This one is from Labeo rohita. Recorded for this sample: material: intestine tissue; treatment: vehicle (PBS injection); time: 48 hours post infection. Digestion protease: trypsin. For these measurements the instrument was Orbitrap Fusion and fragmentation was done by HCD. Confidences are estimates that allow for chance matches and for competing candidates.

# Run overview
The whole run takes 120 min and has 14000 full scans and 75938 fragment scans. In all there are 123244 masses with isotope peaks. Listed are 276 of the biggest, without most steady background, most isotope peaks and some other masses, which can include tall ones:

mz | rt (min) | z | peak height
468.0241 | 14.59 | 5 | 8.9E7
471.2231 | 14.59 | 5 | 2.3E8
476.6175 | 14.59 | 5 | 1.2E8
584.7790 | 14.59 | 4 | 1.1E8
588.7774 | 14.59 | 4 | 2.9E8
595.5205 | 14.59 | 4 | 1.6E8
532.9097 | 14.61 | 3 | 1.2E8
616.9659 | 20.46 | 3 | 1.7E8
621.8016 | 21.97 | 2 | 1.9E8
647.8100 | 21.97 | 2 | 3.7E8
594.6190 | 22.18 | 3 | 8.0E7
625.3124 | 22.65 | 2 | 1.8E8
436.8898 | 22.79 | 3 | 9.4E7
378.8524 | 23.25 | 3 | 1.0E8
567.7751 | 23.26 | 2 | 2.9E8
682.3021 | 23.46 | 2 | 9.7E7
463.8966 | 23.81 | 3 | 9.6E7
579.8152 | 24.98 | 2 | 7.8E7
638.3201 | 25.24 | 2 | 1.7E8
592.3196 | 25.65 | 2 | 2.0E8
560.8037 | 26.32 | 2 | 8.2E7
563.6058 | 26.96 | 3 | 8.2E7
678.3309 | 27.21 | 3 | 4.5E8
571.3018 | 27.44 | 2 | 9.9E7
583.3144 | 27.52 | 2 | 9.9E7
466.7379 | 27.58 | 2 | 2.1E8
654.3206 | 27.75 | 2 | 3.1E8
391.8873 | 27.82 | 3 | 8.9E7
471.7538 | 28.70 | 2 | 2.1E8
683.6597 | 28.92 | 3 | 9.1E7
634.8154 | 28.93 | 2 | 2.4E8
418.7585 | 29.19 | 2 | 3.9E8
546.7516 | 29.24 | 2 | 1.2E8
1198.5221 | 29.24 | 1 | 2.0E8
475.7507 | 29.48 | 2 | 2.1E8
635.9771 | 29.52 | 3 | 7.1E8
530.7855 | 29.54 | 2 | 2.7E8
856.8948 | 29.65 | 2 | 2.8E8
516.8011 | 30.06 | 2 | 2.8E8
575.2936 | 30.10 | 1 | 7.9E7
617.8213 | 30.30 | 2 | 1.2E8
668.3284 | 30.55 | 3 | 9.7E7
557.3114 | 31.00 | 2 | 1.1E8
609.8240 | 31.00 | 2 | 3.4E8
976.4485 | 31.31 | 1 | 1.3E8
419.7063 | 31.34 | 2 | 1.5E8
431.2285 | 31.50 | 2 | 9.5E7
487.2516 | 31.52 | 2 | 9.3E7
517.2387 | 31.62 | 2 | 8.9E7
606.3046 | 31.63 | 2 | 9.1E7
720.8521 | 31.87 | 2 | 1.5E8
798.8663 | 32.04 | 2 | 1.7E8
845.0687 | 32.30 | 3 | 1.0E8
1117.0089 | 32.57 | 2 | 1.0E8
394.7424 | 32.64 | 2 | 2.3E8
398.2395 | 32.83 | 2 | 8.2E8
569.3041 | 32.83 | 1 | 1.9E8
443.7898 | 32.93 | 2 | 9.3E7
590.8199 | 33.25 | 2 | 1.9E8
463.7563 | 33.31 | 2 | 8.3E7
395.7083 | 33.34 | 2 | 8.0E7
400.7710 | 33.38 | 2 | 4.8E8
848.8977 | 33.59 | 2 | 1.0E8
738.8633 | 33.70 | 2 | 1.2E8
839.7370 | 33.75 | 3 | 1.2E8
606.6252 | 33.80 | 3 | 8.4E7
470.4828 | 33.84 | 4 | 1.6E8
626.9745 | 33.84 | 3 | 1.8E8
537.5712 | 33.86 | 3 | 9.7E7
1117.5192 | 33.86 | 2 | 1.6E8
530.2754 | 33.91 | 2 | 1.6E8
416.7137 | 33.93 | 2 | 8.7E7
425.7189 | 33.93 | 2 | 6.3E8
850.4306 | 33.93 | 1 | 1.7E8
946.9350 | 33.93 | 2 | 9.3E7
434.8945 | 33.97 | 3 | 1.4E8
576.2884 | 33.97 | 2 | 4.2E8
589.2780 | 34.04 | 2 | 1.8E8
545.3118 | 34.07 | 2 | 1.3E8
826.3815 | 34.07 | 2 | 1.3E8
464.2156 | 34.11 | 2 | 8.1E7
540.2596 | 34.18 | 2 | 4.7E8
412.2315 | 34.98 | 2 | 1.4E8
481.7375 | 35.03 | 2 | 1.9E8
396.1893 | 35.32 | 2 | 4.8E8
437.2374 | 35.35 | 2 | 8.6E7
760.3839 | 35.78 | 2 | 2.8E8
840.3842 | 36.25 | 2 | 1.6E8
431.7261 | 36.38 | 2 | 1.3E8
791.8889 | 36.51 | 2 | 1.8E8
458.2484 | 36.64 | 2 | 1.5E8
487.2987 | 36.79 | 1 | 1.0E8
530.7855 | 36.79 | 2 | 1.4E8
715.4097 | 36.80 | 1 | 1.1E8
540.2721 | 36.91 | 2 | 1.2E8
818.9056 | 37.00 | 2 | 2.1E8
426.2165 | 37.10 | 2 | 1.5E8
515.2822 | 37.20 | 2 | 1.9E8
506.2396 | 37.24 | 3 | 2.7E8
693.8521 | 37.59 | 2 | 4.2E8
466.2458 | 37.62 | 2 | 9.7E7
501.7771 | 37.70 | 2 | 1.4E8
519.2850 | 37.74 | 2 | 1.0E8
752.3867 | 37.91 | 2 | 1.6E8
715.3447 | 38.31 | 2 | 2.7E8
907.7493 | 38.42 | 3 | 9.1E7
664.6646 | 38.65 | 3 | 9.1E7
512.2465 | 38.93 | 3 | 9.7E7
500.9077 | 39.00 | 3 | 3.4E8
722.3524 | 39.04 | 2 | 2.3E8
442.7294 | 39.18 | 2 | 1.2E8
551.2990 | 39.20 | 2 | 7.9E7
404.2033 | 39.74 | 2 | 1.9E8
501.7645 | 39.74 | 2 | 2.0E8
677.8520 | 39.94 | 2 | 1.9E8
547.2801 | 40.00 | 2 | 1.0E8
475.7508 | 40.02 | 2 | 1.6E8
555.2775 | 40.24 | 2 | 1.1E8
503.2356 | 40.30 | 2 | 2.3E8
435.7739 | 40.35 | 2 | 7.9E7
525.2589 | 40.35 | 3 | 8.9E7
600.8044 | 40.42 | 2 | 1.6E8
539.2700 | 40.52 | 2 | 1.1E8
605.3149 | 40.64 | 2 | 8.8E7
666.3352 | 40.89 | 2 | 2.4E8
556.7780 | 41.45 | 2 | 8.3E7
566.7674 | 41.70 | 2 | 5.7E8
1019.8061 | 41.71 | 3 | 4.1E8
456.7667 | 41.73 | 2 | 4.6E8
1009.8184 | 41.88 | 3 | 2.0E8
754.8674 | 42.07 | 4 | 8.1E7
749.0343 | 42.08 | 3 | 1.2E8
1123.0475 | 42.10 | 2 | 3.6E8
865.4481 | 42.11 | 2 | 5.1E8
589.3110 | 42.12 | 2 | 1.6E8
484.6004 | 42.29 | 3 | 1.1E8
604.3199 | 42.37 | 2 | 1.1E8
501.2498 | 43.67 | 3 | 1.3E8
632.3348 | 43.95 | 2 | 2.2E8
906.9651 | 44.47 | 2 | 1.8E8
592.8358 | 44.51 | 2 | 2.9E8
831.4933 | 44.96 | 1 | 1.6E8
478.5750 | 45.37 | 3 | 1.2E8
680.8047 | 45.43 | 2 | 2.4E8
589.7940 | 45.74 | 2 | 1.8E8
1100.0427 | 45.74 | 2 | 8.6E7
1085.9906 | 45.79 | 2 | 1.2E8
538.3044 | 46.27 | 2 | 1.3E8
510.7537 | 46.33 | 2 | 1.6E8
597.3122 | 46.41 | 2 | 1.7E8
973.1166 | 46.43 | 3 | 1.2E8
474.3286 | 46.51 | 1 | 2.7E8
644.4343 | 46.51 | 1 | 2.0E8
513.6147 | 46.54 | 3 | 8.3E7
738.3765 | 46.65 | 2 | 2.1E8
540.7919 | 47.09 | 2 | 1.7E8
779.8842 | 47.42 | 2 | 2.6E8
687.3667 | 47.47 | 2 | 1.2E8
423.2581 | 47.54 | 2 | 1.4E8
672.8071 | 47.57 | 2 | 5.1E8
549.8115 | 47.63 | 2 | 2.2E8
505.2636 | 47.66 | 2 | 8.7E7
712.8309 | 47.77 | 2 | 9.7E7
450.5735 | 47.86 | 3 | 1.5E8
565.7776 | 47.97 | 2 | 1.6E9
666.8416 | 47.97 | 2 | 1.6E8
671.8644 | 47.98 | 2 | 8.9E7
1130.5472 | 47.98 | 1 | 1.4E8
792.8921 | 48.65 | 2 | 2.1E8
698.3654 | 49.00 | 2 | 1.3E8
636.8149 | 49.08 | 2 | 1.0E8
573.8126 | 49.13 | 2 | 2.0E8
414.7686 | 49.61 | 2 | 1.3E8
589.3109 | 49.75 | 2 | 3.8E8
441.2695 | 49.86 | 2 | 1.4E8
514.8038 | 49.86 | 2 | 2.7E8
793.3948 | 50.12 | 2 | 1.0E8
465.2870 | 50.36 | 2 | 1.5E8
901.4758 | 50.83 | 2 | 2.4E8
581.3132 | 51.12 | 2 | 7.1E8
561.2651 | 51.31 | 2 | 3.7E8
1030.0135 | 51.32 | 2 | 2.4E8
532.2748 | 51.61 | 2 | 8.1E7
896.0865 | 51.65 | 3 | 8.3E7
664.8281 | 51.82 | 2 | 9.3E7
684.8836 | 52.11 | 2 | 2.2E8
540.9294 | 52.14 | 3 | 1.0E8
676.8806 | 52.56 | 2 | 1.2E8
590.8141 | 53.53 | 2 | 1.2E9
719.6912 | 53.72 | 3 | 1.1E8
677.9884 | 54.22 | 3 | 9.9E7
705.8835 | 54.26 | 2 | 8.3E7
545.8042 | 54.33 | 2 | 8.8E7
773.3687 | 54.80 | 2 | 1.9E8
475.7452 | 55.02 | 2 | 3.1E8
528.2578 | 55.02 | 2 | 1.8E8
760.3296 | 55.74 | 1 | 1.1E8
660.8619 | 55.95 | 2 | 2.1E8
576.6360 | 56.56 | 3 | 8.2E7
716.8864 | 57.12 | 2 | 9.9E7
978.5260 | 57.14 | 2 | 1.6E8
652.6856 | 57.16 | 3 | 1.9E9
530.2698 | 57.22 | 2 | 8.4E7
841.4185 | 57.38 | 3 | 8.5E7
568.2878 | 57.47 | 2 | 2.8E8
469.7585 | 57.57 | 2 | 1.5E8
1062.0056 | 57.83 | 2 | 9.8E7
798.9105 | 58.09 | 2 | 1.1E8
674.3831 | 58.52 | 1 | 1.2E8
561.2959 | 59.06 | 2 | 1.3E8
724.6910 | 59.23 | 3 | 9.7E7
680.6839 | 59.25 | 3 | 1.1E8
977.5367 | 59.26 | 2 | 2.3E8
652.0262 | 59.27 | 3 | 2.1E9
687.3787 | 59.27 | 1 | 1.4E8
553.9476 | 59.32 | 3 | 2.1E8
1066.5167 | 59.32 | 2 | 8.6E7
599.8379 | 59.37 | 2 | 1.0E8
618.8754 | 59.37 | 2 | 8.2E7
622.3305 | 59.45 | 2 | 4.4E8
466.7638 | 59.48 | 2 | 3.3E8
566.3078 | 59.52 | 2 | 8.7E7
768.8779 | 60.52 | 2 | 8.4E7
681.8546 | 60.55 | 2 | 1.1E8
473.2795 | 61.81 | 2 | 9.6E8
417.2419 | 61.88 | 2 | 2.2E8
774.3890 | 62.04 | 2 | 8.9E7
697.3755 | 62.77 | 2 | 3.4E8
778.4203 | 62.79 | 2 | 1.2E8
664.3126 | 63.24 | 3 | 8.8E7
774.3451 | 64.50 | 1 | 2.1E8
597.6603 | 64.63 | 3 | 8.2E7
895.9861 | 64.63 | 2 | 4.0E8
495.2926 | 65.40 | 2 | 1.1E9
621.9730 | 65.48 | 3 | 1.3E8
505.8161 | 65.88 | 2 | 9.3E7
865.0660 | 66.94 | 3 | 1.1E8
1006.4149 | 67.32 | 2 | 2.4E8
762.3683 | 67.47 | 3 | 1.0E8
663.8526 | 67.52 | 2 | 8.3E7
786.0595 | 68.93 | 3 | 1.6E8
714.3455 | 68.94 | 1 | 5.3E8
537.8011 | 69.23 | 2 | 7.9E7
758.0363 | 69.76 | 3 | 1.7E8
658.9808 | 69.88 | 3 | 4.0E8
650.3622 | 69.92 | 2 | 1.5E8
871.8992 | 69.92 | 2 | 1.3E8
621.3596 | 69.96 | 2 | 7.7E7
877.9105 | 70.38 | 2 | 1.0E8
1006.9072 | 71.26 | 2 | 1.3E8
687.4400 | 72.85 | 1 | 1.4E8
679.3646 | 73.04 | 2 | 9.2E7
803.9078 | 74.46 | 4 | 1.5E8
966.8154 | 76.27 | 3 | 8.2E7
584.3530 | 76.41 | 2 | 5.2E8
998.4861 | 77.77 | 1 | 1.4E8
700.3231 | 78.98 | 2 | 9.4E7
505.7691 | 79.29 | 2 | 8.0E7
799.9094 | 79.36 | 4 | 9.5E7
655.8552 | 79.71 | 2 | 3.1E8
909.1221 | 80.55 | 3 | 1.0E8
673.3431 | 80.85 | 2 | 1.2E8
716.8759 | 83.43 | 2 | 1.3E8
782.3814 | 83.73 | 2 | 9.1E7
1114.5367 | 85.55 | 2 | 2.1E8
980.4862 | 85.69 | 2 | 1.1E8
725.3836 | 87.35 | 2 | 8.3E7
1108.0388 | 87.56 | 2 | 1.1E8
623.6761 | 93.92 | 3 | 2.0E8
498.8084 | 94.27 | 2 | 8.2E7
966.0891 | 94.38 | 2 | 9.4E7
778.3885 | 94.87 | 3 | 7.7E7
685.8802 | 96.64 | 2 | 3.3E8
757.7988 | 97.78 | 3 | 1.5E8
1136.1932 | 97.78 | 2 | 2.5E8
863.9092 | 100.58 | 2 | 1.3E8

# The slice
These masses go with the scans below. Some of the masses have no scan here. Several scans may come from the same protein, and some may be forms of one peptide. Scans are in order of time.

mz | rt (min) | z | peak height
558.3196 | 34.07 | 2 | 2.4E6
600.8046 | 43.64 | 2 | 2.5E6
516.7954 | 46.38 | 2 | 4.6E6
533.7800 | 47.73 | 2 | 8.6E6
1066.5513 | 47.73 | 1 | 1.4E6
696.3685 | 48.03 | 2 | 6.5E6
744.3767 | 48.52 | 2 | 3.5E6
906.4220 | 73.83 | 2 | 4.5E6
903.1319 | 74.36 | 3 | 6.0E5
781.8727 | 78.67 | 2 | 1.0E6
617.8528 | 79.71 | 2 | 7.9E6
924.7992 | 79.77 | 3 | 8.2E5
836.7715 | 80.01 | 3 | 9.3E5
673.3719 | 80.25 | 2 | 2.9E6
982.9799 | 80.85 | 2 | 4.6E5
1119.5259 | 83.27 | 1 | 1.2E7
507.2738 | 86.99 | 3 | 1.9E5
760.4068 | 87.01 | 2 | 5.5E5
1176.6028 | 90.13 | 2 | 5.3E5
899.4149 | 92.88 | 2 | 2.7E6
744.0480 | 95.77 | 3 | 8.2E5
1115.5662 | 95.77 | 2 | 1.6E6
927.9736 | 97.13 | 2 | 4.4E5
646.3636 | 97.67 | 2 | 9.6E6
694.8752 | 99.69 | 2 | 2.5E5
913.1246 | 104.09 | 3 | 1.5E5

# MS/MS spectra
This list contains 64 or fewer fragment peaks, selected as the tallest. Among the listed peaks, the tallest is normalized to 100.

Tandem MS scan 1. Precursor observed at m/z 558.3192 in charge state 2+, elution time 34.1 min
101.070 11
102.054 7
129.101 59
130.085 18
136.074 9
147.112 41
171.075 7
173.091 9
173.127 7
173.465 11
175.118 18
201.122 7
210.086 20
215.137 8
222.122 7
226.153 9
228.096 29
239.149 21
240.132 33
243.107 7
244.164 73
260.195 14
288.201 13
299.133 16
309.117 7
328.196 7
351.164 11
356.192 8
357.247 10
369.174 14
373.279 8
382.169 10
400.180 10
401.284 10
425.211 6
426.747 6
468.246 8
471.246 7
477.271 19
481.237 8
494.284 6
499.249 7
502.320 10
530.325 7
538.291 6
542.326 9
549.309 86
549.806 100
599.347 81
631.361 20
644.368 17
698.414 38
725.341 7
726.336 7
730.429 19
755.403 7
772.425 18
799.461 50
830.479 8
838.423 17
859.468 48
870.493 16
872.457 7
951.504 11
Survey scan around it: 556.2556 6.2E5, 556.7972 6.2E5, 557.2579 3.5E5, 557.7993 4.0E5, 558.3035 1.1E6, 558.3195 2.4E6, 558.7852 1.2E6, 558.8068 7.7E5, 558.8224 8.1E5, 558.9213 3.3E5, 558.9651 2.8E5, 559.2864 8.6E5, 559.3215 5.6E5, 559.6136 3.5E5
Identified fragments: 147.11 y1, 260.20 y2, 373.28 y3, 502.32 y4, 631.36 y5, 730.43 y6, 859.47 y7, 494.28 y8++, 129.10 y1-H2O, 130.09 y1-NH3, 239.15 b2-H2O, 240.13 b2-NH3, 369.17 b3-NH3, 468.25 b4-NH3, 725.34 b6-H2O, 838.42 b7-H2O, 951.50 b8-H2O, 101.07 a1, 549.31 p-H2O++, 549.81 p-NH3++, 102.05 imm E
Interpretation: QKEVEELIK - 0.99
Further peaks fit a co-eluting peptide: GSTATVGGGALPK, 2+, precursor 558.31. Ions: 244.16 y2, 357.25 y3, 542.33 y6, 599.35 y7, 698.41 y8, 799.46 y9, 870.49 y10

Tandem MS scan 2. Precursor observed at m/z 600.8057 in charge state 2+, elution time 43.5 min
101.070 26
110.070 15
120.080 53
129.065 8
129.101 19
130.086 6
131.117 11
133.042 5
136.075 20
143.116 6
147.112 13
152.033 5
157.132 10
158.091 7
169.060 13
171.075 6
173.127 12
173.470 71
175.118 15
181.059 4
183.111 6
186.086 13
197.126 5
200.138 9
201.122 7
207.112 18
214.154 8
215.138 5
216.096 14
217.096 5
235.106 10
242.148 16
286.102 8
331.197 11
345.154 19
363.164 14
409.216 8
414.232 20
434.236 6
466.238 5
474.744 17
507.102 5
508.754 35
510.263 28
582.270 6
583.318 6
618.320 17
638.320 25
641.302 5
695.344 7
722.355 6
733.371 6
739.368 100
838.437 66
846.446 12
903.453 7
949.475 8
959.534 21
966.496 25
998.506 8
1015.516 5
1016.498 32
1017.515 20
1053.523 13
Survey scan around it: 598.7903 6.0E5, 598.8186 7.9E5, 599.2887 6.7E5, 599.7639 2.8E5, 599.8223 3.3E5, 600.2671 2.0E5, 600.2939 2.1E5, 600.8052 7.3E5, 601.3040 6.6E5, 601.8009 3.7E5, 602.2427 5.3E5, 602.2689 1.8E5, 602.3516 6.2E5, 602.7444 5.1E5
Identified fragments: 175.12 y1, 409.22 y3, 510.26 y4, 638.32 y5, 739.37 y6, 838.44 y7, 966.50 y8, 1053.52 y9, 235.11 b2, 363.16 b3, 158.09 y1-NH3, 949.48 y8-NH3, 474.74 y8-H2O++, 217.10 b2-H2O, 345.15 b3-H2O, 207.11 a2, 173.13 VT-CO internal, 183.11 VT-H2O internal, 201.12 VT internal, 216.10 SQ internal, 101.07 imm Q, 120.08 imm F
Interpretation: FSQVTQTSFR - 0.99

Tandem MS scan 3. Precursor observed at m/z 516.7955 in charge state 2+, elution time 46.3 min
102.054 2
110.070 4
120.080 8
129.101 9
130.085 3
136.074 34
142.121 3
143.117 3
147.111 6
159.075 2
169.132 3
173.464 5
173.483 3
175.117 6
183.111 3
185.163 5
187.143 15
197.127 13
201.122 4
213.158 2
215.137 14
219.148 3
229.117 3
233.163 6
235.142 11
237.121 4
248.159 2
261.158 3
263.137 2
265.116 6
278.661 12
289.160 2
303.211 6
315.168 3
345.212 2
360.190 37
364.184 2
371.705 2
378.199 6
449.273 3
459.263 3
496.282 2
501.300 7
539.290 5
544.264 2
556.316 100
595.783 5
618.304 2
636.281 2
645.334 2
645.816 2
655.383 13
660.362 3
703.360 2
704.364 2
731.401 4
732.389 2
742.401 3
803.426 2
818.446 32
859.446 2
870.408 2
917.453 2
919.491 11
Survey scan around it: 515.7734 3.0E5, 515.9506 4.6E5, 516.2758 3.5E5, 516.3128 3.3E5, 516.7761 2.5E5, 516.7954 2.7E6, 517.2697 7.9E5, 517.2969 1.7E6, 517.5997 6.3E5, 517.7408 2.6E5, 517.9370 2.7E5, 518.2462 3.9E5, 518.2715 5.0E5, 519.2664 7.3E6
Identified fragments: 175.12 y1, 289.16 y3, 459.26 y5, 556.32 y6, 278.66 y6++, 655.38 y7, 818.45 y8, 919.49 y9, 215.14 b2, 378.20 b3, 539.29 y6-NH3, 197.13 b2-H2O, 360.19 b3-H2O, 187.14 a2, 235.14 YV-CO internal, 237.12 TY-CO internal, 263.14 YV internal, 265.12 TY internal, 364.18 TYV internal, 136.07 imm Y
Interpretation: ITYVPVAGGR - 0.99

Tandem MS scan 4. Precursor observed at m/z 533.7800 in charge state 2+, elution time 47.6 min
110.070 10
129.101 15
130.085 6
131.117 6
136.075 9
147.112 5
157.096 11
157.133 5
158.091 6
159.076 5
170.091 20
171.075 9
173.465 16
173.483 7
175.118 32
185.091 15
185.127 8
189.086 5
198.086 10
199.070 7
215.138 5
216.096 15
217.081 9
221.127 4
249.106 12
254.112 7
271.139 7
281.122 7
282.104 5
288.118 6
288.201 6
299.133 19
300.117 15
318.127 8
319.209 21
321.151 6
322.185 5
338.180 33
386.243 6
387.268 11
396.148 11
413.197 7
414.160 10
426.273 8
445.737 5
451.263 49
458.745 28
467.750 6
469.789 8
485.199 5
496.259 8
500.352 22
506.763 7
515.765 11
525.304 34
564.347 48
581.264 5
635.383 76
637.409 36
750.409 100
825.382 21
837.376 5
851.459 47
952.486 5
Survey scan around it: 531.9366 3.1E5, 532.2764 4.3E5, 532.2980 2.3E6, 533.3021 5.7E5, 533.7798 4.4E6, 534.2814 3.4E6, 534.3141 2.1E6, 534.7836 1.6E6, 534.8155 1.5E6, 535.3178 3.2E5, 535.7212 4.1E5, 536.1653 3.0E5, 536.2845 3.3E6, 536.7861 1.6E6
Identified fragments: 175.12 y1, 338.18 y2, 451.26 y3, 564.35 y4, 635.38 y5, 750.41 y6, 851.46 y7, 216.10 b3, 158.09 y1-NH3, 321.15 y2-NH3, 467.75 y8-H2O++, 496.26 y9-H2O++, 198.09 b3-H2O, 299.13 b4-H2O, 414.16 b5-H2O, 485.20 b6-H2O, 157.13 AL-CO internal, 159.08 GT internal, 185.13 AL internal, 189.09 TD-CO internal, 199.07 TD-H2O internal, 217.08 TD internal, 288.12 TDA internal, 300.12 TTD-H2O internal, 318.13 TTD internal, 136.08 imm Y
Interpretation: GGTTDALLYR - 0.99

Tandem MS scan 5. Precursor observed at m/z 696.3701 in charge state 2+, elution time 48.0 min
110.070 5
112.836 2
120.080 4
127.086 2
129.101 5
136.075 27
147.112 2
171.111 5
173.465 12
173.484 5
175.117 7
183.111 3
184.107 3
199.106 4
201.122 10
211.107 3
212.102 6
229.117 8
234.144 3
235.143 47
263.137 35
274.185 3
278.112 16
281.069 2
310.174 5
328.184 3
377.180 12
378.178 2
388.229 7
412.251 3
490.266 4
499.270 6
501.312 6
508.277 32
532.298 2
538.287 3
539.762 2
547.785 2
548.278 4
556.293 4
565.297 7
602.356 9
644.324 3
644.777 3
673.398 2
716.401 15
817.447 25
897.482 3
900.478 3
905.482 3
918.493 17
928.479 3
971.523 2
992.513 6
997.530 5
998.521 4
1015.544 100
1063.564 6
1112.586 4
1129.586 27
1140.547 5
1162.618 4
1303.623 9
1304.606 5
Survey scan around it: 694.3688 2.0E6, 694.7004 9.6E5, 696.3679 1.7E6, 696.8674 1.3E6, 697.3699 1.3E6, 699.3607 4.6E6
Identified fragments: 175.12 y1, 274.19 y2, 388.23 y3, 501.31 y4, 602.36 y5, 716.40 y6, 817.45 y7, 918.49 y8, 1015.54 y9, 508.28 y9++, 1129.59 y10, 565.30 y10++, 263.14 b2, 377.18 b3, 900.48 y8-H2O, 997.53 y9-H2O, 998.52 y9-NH3, 499.27 y9-H2O++, 556.29 y10-H2O++, 235.14 a2, 171.11 PT-CO internal, 184.11 NP-CO internal, 199.11 PT internal, 212.10 NP internal, 278.11 YN internal, 136.08 imm Y
Interpretation: VYNPTTNTLNVR - 0.99

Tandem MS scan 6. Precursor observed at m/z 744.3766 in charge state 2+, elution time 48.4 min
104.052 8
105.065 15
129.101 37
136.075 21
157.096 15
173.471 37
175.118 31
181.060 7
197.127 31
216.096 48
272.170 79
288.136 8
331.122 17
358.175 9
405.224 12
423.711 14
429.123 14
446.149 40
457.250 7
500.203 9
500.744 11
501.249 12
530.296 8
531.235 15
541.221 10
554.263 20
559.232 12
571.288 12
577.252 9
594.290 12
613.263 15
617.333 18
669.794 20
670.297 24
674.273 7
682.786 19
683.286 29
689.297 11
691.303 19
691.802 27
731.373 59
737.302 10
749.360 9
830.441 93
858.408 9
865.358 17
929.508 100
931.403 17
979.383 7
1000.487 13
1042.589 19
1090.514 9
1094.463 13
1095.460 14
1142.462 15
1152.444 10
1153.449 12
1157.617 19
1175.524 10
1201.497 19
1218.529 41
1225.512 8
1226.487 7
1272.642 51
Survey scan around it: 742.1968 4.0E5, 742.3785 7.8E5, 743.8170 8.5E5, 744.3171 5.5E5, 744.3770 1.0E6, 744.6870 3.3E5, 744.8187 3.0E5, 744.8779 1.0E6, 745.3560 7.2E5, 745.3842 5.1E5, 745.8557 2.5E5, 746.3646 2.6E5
Identified fragments: 175.12 y1, 530.30 y4, 617.33 y5, 731.37 y6, 830.44 y7, 929.51 y8, 1042.59 y9, 1157.62 y10, 1272.64 y11, 216.10 b2, 331.12 b3, 446.15 b4, 559.23 b5, 429.12 b4-NH3, 541.22 b5-H2O, 531.24 a5
Interpretation: SQDDIVVNSQNLR - 0.99

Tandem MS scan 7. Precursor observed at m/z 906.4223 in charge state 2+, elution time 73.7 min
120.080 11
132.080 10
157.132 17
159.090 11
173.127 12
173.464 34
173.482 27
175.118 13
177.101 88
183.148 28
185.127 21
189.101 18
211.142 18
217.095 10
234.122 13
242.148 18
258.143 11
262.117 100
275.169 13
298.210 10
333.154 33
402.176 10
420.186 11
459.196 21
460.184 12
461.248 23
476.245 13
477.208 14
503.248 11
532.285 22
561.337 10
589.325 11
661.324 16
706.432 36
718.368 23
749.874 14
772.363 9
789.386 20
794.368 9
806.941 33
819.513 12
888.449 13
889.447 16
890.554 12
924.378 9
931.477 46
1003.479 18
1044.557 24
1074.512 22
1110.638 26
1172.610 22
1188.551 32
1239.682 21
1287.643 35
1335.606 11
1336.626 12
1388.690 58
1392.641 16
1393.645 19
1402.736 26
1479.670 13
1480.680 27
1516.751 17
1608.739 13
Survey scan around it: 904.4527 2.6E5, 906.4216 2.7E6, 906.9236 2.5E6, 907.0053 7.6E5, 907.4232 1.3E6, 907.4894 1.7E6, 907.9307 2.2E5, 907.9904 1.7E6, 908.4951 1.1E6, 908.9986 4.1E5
Identified fragments: 275.17 y2, 461.25 y3, 532.29 y4, 661.32 y5, 789.39 y6, 888.45 y7, 1003.48 y8, 1074.51 y9, 1188.55 y10, 1335.61 y11, 1392.64 y12, 1479.67 y13, 262.12 b2, 333.15 b3, 420.19 b4, 477.21 b5, 924.38 b9, 258.14 y2-NH3, 772.36 y6-NH3, 402.18 b4-H2O, 459.20 b5-H2O, 177.10 a1, 234.12 a2, 120.08 imm F, 159.09 imm W, 1393.65 y12 13C
Interpretation: [+57.0215]-FGASGFNADVQEAWQK - 0.70

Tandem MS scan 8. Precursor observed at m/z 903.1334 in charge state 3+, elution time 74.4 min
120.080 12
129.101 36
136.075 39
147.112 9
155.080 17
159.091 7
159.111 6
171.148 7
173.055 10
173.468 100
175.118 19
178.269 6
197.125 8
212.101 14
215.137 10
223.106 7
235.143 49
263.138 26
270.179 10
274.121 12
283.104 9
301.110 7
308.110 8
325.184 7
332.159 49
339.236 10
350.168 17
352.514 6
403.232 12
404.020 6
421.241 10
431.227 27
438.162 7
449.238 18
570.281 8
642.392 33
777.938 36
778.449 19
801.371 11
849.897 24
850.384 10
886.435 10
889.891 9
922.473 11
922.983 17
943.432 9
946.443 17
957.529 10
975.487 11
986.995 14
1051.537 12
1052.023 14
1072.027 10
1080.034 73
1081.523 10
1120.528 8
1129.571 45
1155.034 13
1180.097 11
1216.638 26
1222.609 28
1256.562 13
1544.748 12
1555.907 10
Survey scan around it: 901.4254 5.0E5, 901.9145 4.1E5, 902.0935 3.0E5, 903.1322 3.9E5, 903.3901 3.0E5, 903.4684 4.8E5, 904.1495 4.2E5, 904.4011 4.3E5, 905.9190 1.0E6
Identified fragments: 175.12 y1, 642.39 y6, 1216.64 y12, 777.94 y15++, 922.47 y18++, 987.00 y19++, 1051.54 y20++, 1080.03 y21++, 1129.57 y22++, 1222.61 y24++, 263.14 b2, 350.17 b3, 449.24 b4, 1081.52 b21++, 332.16 b3-H2O, 431.23 b4-H2O, 235.14 a2, 421.24 a4, 197.13 TL-H2O internal, 215.14 TL internal, 339.24 PLK internal, 136.08 imm Y
Interpretation: VYSVVGEESSDPLKGSDTTLPLSAVR at M+1 - 0.90

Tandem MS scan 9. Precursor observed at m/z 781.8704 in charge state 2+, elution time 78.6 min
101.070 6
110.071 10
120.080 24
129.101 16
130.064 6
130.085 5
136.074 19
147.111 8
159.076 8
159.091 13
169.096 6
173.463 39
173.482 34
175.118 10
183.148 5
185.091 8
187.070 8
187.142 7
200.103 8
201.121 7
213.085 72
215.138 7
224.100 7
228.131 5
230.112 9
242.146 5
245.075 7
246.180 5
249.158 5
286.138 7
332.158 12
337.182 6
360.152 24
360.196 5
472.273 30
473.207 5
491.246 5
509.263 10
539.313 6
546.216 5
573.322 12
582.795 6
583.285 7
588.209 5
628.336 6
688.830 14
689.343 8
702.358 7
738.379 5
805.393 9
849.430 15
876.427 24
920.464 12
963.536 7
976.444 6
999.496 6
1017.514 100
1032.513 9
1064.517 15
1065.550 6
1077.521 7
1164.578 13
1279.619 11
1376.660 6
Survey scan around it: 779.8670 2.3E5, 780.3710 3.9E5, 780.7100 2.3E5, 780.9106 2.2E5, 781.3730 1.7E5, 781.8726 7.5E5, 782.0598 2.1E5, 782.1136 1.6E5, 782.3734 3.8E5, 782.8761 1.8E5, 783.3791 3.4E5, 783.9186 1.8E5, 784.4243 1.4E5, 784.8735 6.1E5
Identified fragments: 147.11 y1, 246.18 y2, 472.27 y4, 573.32 y5, 702.36 y6, 849.43 y7, 920.46 y8, 1017.51 y9, 509.26 y9++, 1164.58 y10, 582.80 y10++, 1279.62 y11, 1376.66 y12, 688.83 y12++, 187.07 b2, 546.22 b5, 129.10 y1-H2O, 130.09 y1-NH3, 999.50 y9-H2O, 159.08 a2, 360.15 PDF internal, 120.08 imm F
Interpretation: DAPDFPAFETPEVK - 0.99

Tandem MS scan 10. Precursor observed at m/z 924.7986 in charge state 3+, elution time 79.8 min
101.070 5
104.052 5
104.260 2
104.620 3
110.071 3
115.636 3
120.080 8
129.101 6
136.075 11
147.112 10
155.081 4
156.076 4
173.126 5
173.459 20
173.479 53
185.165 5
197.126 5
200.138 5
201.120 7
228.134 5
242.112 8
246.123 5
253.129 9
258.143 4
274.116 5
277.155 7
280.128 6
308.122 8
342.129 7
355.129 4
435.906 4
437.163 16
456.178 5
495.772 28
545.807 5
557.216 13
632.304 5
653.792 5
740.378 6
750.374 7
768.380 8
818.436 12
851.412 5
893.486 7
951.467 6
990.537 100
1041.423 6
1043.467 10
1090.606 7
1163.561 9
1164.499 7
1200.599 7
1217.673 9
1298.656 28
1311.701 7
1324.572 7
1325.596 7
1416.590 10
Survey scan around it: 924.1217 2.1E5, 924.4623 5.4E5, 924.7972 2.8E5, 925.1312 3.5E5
Identified fragments: 147.11 y1, 893.49 y9, 990.54 y10, 495.77 y10++, 1217.67 y12, 277.16 b2, 768.38 b6, 129.10 y1-H2O, 750.37 b6-H2O, 851.41 b7-H2O, 242.11 PGS internal, 258.14 VTG internal, 342.13 PED internal, 101.07 imm Q, 104.05 imm M, 136.08 imm Y
Interpretation: IYYQTVTGGPEDMVQVPGSTTSTVLK at M+1 - 0.60

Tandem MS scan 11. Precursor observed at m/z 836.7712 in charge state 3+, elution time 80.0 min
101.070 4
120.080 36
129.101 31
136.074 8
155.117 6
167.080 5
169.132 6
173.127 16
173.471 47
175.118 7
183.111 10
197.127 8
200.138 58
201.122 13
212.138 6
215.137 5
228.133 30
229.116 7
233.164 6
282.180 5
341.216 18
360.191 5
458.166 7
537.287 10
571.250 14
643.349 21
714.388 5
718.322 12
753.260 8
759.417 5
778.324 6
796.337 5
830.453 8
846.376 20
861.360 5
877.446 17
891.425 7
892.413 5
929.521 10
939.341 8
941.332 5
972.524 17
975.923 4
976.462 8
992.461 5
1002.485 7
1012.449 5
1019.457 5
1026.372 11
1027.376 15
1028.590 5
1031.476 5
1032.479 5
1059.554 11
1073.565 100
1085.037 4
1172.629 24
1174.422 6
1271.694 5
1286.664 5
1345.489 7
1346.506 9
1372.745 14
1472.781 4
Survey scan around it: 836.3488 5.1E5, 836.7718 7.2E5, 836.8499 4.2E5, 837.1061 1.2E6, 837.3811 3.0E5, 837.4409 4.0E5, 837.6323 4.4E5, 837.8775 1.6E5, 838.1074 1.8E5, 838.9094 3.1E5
Identified fragments: 175.12 y1, 643.35 y6, 714.39 y7, 877.45 y8, 1073.57 y10, 537.29 y10++, 1172.63 y11, 1271.69 y12, 1372.75 y13, 228.13 b2, 341.22 b3, 1019.46 b9-H2O, 200.14 a2, 169.13 VP-CO internal, 173.13 LS-CO internal, 183.11 LS-H2O internal, 197.13 VP internal, 201.12 LS internal, 360.19 PVY internal, 136.07 imm Y
Interpretation: NLLSDTEYTVTVVPVYAPGEGKR - 0.90

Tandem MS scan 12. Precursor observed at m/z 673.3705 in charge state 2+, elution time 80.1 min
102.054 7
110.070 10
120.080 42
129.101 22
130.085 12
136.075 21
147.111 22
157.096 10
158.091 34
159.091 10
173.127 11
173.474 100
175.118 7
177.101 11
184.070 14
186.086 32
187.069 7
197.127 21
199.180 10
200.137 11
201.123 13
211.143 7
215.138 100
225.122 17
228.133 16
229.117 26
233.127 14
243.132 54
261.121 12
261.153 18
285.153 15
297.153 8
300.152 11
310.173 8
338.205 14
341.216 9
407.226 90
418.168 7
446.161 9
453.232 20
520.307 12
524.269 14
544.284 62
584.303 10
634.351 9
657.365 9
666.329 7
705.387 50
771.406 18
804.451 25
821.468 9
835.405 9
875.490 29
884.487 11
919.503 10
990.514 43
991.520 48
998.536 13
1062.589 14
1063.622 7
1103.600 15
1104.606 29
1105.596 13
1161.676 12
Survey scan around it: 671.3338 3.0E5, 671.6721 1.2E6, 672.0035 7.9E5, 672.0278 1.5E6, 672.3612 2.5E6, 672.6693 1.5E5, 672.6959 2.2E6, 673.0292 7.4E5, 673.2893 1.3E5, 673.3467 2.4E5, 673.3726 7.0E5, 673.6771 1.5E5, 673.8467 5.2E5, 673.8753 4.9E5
Identified fragments: 147.11 y1, 310.17 y2, 407.23 y3, 520.31 y4, 634.35 y5, 705.39 y6, 804.45 y7, 875.49 y8, 990.51 y9, 1103.60 y10, 243.13 b2, 129.10 y1-H2O, 130.09 y1-NH3, 225.12 b2-H2O, 338.21 b3-H2O, 453.23 b4-H2O, 524.27 b5-H2O, 102.05 a1, 215.14 a2, 158.09 AN-CO internal, 186.09 AN internal, 187.07 DA internal, 200.14 NL-CO internal, 201.12 LD-CO internal, 211.14 LP internal, 228.13 NL internal, 229.12 LD internal, 233.13 PY-CO internal, 261.12 PY internal, 285.15 VAN internal, 300.15 LDA internal, 136.08 imm Y, 991.52 y9 13C
Interpretation: ELLDAVANLPYK - 0.99

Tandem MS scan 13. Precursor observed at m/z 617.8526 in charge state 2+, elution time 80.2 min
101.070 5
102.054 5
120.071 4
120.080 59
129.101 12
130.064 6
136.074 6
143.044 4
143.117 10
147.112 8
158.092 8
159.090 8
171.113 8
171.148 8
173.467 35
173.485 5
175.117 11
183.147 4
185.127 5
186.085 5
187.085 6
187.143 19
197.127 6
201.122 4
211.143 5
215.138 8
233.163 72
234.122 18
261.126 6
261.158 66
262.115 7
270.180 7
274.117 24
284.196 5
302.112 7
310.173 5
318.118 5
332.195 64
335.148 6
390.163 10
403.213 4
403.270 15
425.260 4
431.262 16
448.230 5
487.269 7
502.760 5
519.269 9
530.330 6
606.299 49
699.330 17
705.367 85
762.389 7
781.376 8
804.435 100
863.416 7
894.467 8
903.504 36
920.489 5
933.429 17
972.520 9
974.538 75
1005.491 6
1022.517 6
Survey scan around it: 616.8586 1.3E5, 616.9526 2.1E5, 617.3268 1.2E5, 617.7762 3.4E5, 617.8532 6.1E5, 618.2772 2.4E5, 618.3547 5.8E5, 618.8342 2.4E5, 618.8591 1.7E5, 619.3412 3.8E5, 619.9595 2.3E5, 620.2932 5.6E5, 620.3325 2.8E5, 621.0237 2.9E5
Identified fragments: 175.12 y1, 335.15 y2, 448.23 y3, 519.27 y4, 606.30 y5, 705.37 y6, 804.44 y7, 903.50 y8, 974.54 y9, 261.16 b2, 332.20 b3, 431.26 b4, 530.33 b5, 158.09 y1-NH3, 318.12 y2-NH3, 233.16 a2, 403.27 a4, 143.12 AV-CO internal, 171.11 AV internal, 185.13 LA internal, 270.18 AVV internal, 284.20 LAV internal, 120.08 imm F
Interpretation: FLAVVVSALC[+57.0215]R - 0.99

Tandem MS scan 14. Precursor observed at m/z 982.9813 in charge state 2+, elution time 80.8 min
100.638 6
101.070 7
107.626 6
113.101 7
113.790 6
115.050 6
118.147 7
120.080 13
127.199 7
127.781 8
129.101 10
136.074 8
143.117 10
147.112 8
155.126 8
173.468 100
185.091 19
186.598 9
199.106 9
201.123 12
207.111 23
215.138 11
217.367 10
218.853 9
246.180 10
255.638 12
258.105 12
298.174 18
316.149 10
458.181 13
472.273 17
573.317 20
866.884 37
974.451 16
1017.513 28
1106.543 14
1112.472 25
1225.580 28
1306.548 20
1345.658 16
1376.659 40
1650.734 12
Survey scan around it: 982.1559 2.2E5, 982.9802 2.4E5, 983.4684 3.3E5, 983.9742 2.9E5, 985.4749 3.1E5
Relative to scan 9, the neutral mass is about 402.22 Da heavier. The peaks in common include that scan's y1, y2, y4, y5, y9 and y12.
Identified fragments: 147.11 y1, 246.18 y2, 472.27 y4, 573.32 y5, 1017.51 y9, 1376.66 y12, 129.10 y1-H2O, 185.09 b2-H2O, 298.17 b3-H2O, 974.45 p-NH3++, 316.15 LSD internal, 120.08 imm F
Interpretation: TTLSDAPDFPAFETPEVK - 0.90

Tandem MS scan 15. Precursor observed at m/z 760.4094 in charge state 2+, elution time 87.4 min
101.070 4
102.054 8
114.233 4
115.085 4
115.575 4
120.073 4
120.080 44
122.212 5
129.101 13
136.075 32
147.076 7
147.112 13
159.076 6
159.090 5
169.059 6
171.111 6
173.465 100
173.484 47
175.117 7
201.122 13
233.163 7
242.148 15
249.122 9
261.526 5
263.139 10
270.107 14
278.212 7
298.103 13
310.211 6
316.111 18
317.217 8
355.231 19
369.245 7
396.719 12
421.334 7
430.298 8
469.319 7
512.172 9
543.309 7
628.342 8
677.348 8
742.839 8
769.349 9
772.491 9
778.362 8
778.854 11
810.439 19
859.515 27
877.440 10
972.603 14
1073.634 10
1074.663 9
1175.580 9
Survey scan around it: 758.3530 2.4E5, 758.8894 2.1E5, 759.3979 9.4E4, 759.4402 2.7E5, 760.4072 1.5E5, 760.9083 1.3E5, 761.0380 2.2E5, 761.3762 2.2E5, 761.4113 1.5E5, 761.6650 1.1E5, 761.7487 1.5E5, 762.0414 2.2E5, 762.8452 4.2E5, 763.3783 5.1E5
Identified fragments: 147.11 y1, 317.22 y3, 430.30 y4, 772.49 y8, 859.52 y9, 972.60 y10, 316.11 b3, 129.10 y1-H2O, 169.06 b2-H2O, 298.10 b3-H2O, 102.05 a1, 159.08 a2
Interpretation: EGEMTLSSALALAVK - 0.99

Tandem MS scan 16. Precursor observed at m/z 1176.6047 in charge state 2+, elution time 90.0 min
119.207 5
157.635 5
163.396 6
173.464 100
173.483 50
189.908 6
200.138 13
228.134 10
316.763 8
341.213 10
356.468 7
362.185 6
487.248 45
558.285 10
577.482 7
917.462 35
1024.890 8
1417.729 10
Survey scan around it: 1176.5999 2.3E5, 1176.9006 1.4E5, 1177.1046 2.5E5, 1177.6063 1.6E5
Against scan 11, this peptide measures about 156.10 Da lighter. The peaks in common include scan 11's b2 and b3. Moved by the same mass: scan 11's y6 to 487.25 (y5 here), y7 to 558.29 (y6 here), y10 to 917.46 (y9 here).
Identified fragments: 487.25 y5, 558.29 y6, 917.46 y9, 228.13 b2, 341.21 b3, 1417.73 b13-H2O, 200.14 a2
Interpretation: NLLSDTEYTVTVVPVYAPGEGK - 0.60

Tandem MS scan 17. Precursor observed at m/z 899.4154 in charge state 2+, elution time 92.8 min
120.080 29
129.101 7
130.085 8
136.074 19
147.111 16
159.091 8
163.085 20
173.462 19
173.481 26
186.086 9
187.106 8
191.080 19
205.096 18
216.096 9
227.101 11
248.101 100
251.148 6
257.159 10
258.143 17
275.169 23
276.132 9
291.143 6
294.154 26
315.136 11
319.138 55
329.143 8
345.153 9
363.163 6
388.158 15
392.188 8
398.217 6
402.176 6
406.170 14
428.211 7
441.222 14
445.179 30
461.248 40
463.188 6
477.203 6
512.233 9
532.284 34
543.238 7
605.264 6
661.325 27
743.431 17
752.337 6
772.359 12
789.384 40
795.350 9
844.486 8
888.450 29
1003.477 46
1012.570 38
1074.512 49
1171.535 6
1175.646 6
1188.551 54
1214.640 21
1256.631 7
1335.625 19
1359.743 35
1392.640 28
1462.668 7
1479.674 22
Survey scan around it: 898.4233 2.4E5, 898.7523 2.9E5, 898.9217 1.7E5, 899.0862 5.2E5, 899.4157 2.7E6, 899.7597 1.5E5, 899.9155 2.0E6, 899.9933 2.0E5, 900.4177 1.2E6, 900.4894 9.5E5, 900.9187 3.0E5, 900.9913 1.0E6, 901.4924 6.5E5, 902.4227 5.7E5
Identified fragments: 147.11 y1, 275.17 y2, 461.25 y3, 532.28 y4, 661.33 y5, 789.38 y6, 888.45 y7, 1003.48 y8, 1074.51 y9, 1188.55 y10, 1335.63 y11, 1392.64 y12, 1479.67 y13, 191.08 b1, 248.10 b2, 319.14 b3, 406.17 b4, 463.19 b5, 129.10 y1-H2O, 130.09 y1-NH3, 257.16 y2-H2O, 258.14 y2-NH3, 772.36 y6-NH3, 1171.54 y10-NH3, 388.16 b4-H2O, 445.18 b5-H2O, 163.09 a1, 291.14 a3, 186.09 NA internal, 205.10 GF internal, 216.10 GAS internal, 329.14 QEA internal, 363.16 ASGF internal, 428.21 VQEA internal, 120.08 imm F, 159.09 imm W
Interpretation: [+43.0058]-FGASGFNADVQEAWQK - 0.85

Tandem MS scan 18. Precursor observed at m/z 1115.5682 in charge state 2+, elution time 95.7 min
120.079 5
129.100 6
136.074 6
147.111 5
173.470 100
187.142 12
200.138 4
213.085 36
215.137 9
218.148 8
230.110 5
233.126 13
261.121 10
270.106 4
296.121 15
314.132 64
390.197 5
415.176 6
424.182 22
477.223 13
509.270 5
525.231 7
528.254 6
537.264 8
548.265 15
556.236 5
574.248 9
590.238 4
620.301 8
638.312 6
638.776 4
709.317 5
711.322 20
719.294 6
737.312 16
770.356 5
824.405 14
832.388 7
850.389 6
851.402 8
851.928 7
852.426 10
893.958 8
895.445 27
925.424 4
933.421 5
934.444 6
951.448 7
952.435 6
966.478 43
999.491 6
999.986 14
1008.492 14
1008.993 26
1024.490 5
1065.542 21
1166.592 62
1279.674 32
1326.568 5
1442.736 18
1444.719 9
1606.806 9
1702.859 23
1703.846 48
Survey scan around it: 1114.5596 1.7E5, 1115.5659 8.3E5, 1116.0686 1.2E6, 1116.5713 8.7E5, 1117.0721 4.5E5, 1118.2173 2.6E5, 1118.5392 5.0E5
Identified fragments: 147.11 y1, 218.15 y2, 390.20 y4, 477.22 y5, 548.27 y6, 711.32 y7, 824.41 y8, 895.45 y9, 966.48 y10, 1065.54 y11, 1166.59 y12, 1279.67 y13, 1442.74 y14, 1702.86 y16, 851.93 y16++, 1008.49 y19++, 215.14 b2, 528.25 b5, 129.10 y1-H2O, 200.14 y2-H2O, 999.49 y19-H2O++, 999.99 y19-NH3++, 770.36 b7-H2O, 933.42 b8-H2O, 187.14 a2, 213.09 PD internal, 233.13 PY-CO internal, 261.12 PY internal, 296.12 TPD-H2O internal, 314.13 TPD internal, 415.18 TPDT internal, 424.18 PYY internal, 525.23 TPYY internal, 537.26 PYYI internal, 574.25 PDTPY internal, 638.31 PYYIT internal, 136.07 imm Y, 852.43 y16++ 13C, 1008.99 y19++ 13C
Interpretation: LTPDTPYYITVAALYASGDAK - 0.99

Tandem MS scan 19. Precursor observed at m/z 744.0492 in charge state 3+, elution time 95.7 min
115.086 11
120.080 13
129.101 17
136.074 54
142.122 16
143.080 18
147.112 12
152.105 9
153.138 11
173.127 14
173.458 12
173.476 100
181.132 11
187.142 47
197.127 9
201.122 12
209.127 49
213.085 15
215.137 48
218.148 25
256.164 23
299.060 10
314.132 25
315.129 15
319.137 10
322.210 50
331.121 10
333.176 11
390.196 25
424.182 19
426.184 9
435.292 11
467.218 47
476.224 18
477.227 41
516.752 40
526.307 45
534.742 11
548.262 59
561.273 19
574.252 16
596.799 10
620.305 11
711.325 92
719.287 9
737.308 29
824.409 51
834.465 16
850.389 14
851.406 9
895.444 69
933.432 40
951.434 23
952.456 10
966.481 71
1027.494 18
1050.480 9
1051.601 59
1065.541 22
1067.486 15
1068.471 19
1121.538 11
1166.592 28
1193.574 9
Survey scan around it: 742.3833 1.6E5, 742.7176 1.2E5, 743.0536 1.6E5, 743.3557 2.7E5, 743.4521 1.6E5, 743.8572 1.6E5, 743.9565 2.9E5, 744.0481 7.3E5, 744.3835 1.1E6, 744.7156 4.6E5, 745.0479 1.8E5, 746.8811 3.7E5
The same neutral mass as scan 18, in a different charge state and at about the same time. Recurring here: scan 18's y5, y6, y7, y8, y9, y10, y11 and y12.
Identified fragments: 147.11 y1, 218.15 y2, 333.18 y3, 390.20 y4, 477.23 y5, 548.26 y6, 711.33 y7, 824.41 y8, 895.44 y9, 966.48 y10, 1065.54 y11, 1166.59 y12, 215.14 b2, 951.43 b8, 129.10 y1-H2O, 201.12 y2-NH3, 197.13 b2-H2O, 933.43 b8-H2O, 187.14 a2, 115.09 AA-CO internal, 143.08 AA internal, 213.09 PD internal, 256.16 AAL internal, 314.13 TPD internal, 331.12 ASGD internal, 424.18 PYY internal, 737.31 PDTPYY internal, 136.07 imm Y
Interpretation: LTPDTPYYITVAALYASGDAK - 0.99

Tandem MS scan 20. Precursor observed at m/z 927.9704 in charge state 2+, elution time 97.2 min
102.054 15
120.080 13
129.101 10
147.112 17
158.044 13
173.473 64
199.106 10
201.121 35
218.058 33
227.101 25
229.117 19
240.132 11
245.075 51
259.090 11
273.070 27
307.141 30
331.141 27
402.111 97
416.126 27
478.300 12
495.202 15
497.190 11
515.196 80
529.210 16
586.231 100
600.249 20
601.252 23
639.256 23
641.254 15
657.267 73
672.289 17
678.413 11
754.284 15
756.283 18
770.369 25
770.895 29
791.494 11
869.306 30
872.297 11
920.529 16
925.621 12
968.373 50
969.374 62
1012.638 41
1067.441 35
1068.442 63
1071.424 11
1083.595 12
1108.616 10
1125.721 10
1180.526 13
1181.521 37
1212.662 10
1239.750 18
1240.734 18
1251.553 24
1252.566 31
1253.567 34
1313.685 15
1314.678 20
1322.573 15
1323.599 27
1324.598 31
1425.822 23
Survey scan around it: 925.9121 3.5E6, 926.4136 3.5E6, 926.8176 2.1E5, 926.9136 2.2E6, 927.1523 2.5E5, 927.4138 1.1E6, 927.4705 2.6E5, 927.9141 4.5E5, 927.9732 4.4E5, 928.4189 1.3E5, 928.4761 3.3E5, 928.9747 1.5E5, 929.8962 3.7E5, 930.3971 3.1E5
Identified fragments: 147.11 y1, 478.30 y4, 678.41 y6, 791.49 y7, 920.53 y8, 1083.60 y9, 1313.69 y11, 229.12 b2, 129.10 y1-H2O, 201.12 a2, 102.05 imm E, 120.08 imm F, 1314.68 y11 13C
Interpretation: DLSPETEYEISLFALK - 0.90

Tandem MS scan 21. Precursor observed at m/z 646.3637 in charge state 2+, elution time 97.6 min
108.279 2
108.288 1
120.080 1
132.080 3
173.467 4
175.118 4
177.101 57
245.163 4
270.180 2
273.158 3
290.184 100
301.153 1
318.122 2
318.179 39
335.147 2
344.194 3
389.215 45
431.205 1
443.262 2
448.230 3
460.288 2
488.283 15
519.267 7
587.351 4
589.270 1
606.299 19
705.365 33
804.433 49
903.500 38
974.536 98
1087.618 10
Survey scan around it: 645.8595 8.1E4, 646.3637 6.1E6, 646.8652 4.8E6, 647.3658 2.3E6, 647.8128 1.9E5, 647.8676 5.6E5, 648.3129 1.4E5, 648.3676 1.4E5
Relative to scan 13, the neutral mass is about 57.02 Da heavier. Recurring here: scan 13's y2, y3, y4, y5, y6, y7, y8 and y9. Moved by the same mass: scan 13's b2 to 318.18, b3 to 389.22, b4 to 488.28, b5 to 587.35.
Identified fragments: 175.12 y1, 335.15 y2, 448.23 y3, 519.27 y4, 606.30 y5, 705.37 y6, 804.43 y7, 903.50 y8, 974.54 y9, 1087.62 y10, 318.18 b2, 389.22 b3, 488.28 b4, 587.35 b5, 318.12 y2-NH3, 431.21 y3-NH3, 589.27 y5-NH3, 177.10 a1, 290.18 a2, 460.29 a4, 270.18 AVV internal, 120.08 imm F
Interpretation: [+57.0215]-FLAVVVSALC[+57.0215]R - 0.85

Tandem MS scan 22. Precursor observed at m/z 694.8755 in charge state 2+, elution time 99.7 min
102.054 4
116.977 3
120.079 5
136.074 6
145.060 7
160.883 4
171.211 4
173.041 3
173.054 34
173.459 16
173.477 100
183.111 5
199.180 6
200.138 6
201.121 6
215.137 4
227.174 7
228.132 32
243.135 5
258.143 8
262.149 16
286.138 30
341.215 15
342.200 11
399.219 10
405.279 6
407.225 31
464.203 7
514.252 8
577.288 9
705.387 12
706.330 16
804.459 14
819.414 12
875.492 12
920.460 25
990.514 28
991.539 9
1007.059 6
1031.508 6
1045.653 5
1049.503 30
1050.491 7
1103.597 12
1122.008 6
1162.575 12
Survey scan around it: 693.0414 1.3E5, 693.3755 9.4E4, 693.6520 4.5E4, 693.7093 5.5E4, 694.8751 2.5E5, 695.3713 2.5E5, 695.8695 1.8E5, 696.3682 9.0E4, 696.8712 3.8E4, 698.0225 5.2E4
Compared with scan 12, the neutral mass is about 43.01 Da heavier. The peaks in common include scan 12's y3, y6, y7, y8, y9 and y10. Shifted by that mass: scan 12's b2 to 286.14.
Identified fragments: 407.23 y3, 705.39 y6, 804.46 y7, 875.49 y8, 990.51 y9, 1103.60 y10, 173.05 b1, 286.14 b2, 399.22 b3, 514.25 b4, 145.06 a1, 258.14 a2, 342.20 LLD internal, 102.05 imm E, 136.07 imm Y
Interpretation: [+43.0058]-ELLDAVANLPYK - 0.90

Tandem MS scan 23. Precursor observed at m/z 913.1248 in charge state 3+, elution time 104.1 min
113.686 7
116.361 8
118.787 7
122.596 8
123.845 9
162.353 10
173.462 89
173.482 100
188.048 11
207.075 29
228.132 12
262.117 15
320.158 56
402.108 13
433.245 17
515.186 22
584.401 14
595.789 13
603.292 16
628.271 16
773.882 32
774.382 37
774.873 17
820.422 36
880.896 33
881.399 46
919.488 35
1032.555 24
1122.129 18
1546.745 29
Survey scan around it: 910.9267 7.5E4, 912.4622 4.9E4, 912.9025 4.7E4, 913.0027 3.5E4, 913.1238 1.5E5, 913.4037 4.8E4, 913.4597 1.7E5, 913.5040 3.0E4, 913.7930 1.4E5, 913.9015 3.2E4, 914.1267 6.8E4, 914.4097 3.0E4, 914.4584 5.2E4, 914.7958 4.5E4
Identified fragments: 820.42 y7, 919.49 y8, 1032.56 y9, 1546.75 y13, 773.88 y13++, 207.08 b1, 320.16 b2, 433.25 b3, 515.19 PC[+57.0215]EQ internal, 628.27 PC[+57.0215]EQL internal, 774.38 y13++ 13C
Interpretation: [+43.0058]-YLLQYQEPIPC[+57.0215]EQLVTALC[+57.0215]DIK - 0.40

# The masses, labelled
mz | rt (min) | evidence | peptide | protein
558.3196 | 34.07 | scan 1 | QKEVEELIK | Iron-responsive element-binding protein 2 (A0A498LII5)
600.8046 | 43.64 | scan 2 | FSQVTQTSFR | Collagen alpha-1(XII) chain (A0A498M2L1)
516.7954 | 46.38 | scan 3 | ITYVPVAGGR | Collagen alpha-1(XII) chain (A0A498M2L1)
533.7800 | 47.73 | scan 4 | GGTTDALLYR | Collagen alpha-1(XII) chain (A0A498M2L1)
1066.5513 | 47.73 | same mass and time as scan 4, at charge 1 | GGTTDALLYR | Collagen alpha-1(XII) chain (A0A498M2L1)
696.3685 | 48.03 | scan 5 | VYNPTTNTLNVR | Collagen alpha-1(XII) chain (A0A498M2L1)
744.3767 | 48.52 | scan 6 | SQDDIVVNSQNLR | Collagen alpha-1(XII) chain (A0A498M2L1)
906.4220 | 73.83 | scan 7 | [+57.0215]-FGASGFNADVQEAWQK (uncertain) | Hemoglobin subunit beta-like protein (A0A498MT06) (or a close relative), if the peptide is right
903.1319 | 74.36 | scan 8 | VYSVVGEESSDPLKGSDTTLPLSAVR at M+1 | Collagen alpha-1(XII) chain (A0A498M2L1)
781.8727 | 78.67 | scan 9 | DAPDFPAFETPEVK | Collagen alpha-1(XII) chain (A0A498M2L1)
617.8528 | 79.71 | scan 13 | FLAVVVSALC[+57.0215]R | Hemoglobin subunit beta-like protein (A0A498MT06) (or a close relative)
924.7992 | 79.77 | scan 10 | IYYQTVTGGPEDMVQVPGSTTSTVLK at M+1 (uncertain) | Collagen alpha-1(XII) chain (A0A498M2L1), if the peptide is right
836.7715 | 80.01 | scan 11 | NLLSDTEYTVTVVPVYAPGEGKR | Collagen alpha-1(XII) chain (A0A498M2L1)
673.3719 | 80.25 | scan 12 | ELLDAVANLPYK | Collagen alpha-1(XII) chain (A0A498M2L1)
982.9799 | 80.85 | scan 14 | TTLSDAPDFPAFETPEVK | Collagen alpha-1(XII) chain (A0A498M2L1)
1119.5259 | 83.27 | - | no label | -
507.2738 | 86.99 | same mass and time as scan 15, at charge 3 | EGEMTLSSALALAVK | Iron-responsive element-binding protein 2 (A0A498LII5)
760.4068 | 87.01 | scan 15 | EGEMTLSSALALAVK | Iron-responsive element-binding protein 2 (A0A498LII5)
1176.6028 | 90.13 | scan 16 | NLLSDTEYTVTVVPVYAPGEGK (uncertain) | Collagen alpha-1(XII) chain (A0A498M2L1), if the peptide is right
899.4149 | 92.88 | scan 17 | [+43.0058]-FGASGFNADVQEAWQK | Hemoglobin subunit beta-like protein (A0A498MT06) (or a close relative)
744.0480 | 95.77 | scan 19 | LTPDTPYYITVAALYASGDAK | Collagen alpha-1(XII) chain (A0A498M2L1)
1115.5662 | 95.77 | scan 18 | LTPDTPYYITVAALYASGDAK | Collagen alpha-1(XII) chain (A0A498M2L1)
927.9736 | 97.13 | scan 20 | DLSPETEYEISLFALK | Collagen alpha-1(XII) chain (A0A498M2L1)
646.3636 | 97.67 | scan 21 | [+57.0215]-FLAVVVSALC[+57.0215]R | Hemoglobin subunit beta-like protein (A0A498MT06) (or a close relative)
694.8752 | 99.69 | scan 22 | [+43.0058]-ELLDAVANLPYK | Collagen alpha-1(XII) chain (A0A498M2L1)
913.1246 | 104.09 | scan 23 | [+43.0058]-YLLQYQEPIPC[+57.0215]EQLVTALC[+57.0215]DIK (only a guess) | Iron-responsive element-binding protein 2 (A0A498LII5), if the peptide is right

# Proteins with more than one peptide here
- Scans 1 and 15: 2 peptides of Iron-responsive element-binding protein 2 (ROHU_035629, A0A498LII5). These scans cover residues 1134-1148 and 1183-1191 of its 1214 residues. Scan 23 may belong here too.
- Scans 2, 3, 4, 5, 6, 8, 9, 11, 12, 14, 18, 19, 20 and 22: 12 peptides of Collagen alpha-1(XII) chain (ROHU_008913, A0A498M2L1). These scans cover residues 85-94, 450-465, 1232-1249, 1319-1330, 1370-1382, 1513-1538, 1723-1732, 1845-1854, 1893-1913, 1982-2004 and 2022-2033 of its 3147 residues. Scans 10 and 16 may belong here too.
- Scans 13, 17 and 21: 2 peptides of Hemoglobin subunit beta-like protein (ROHU_017594, A0A498MT06). These scans cover residues 119-145 of its 148 residues. Scan 7 may belong here too.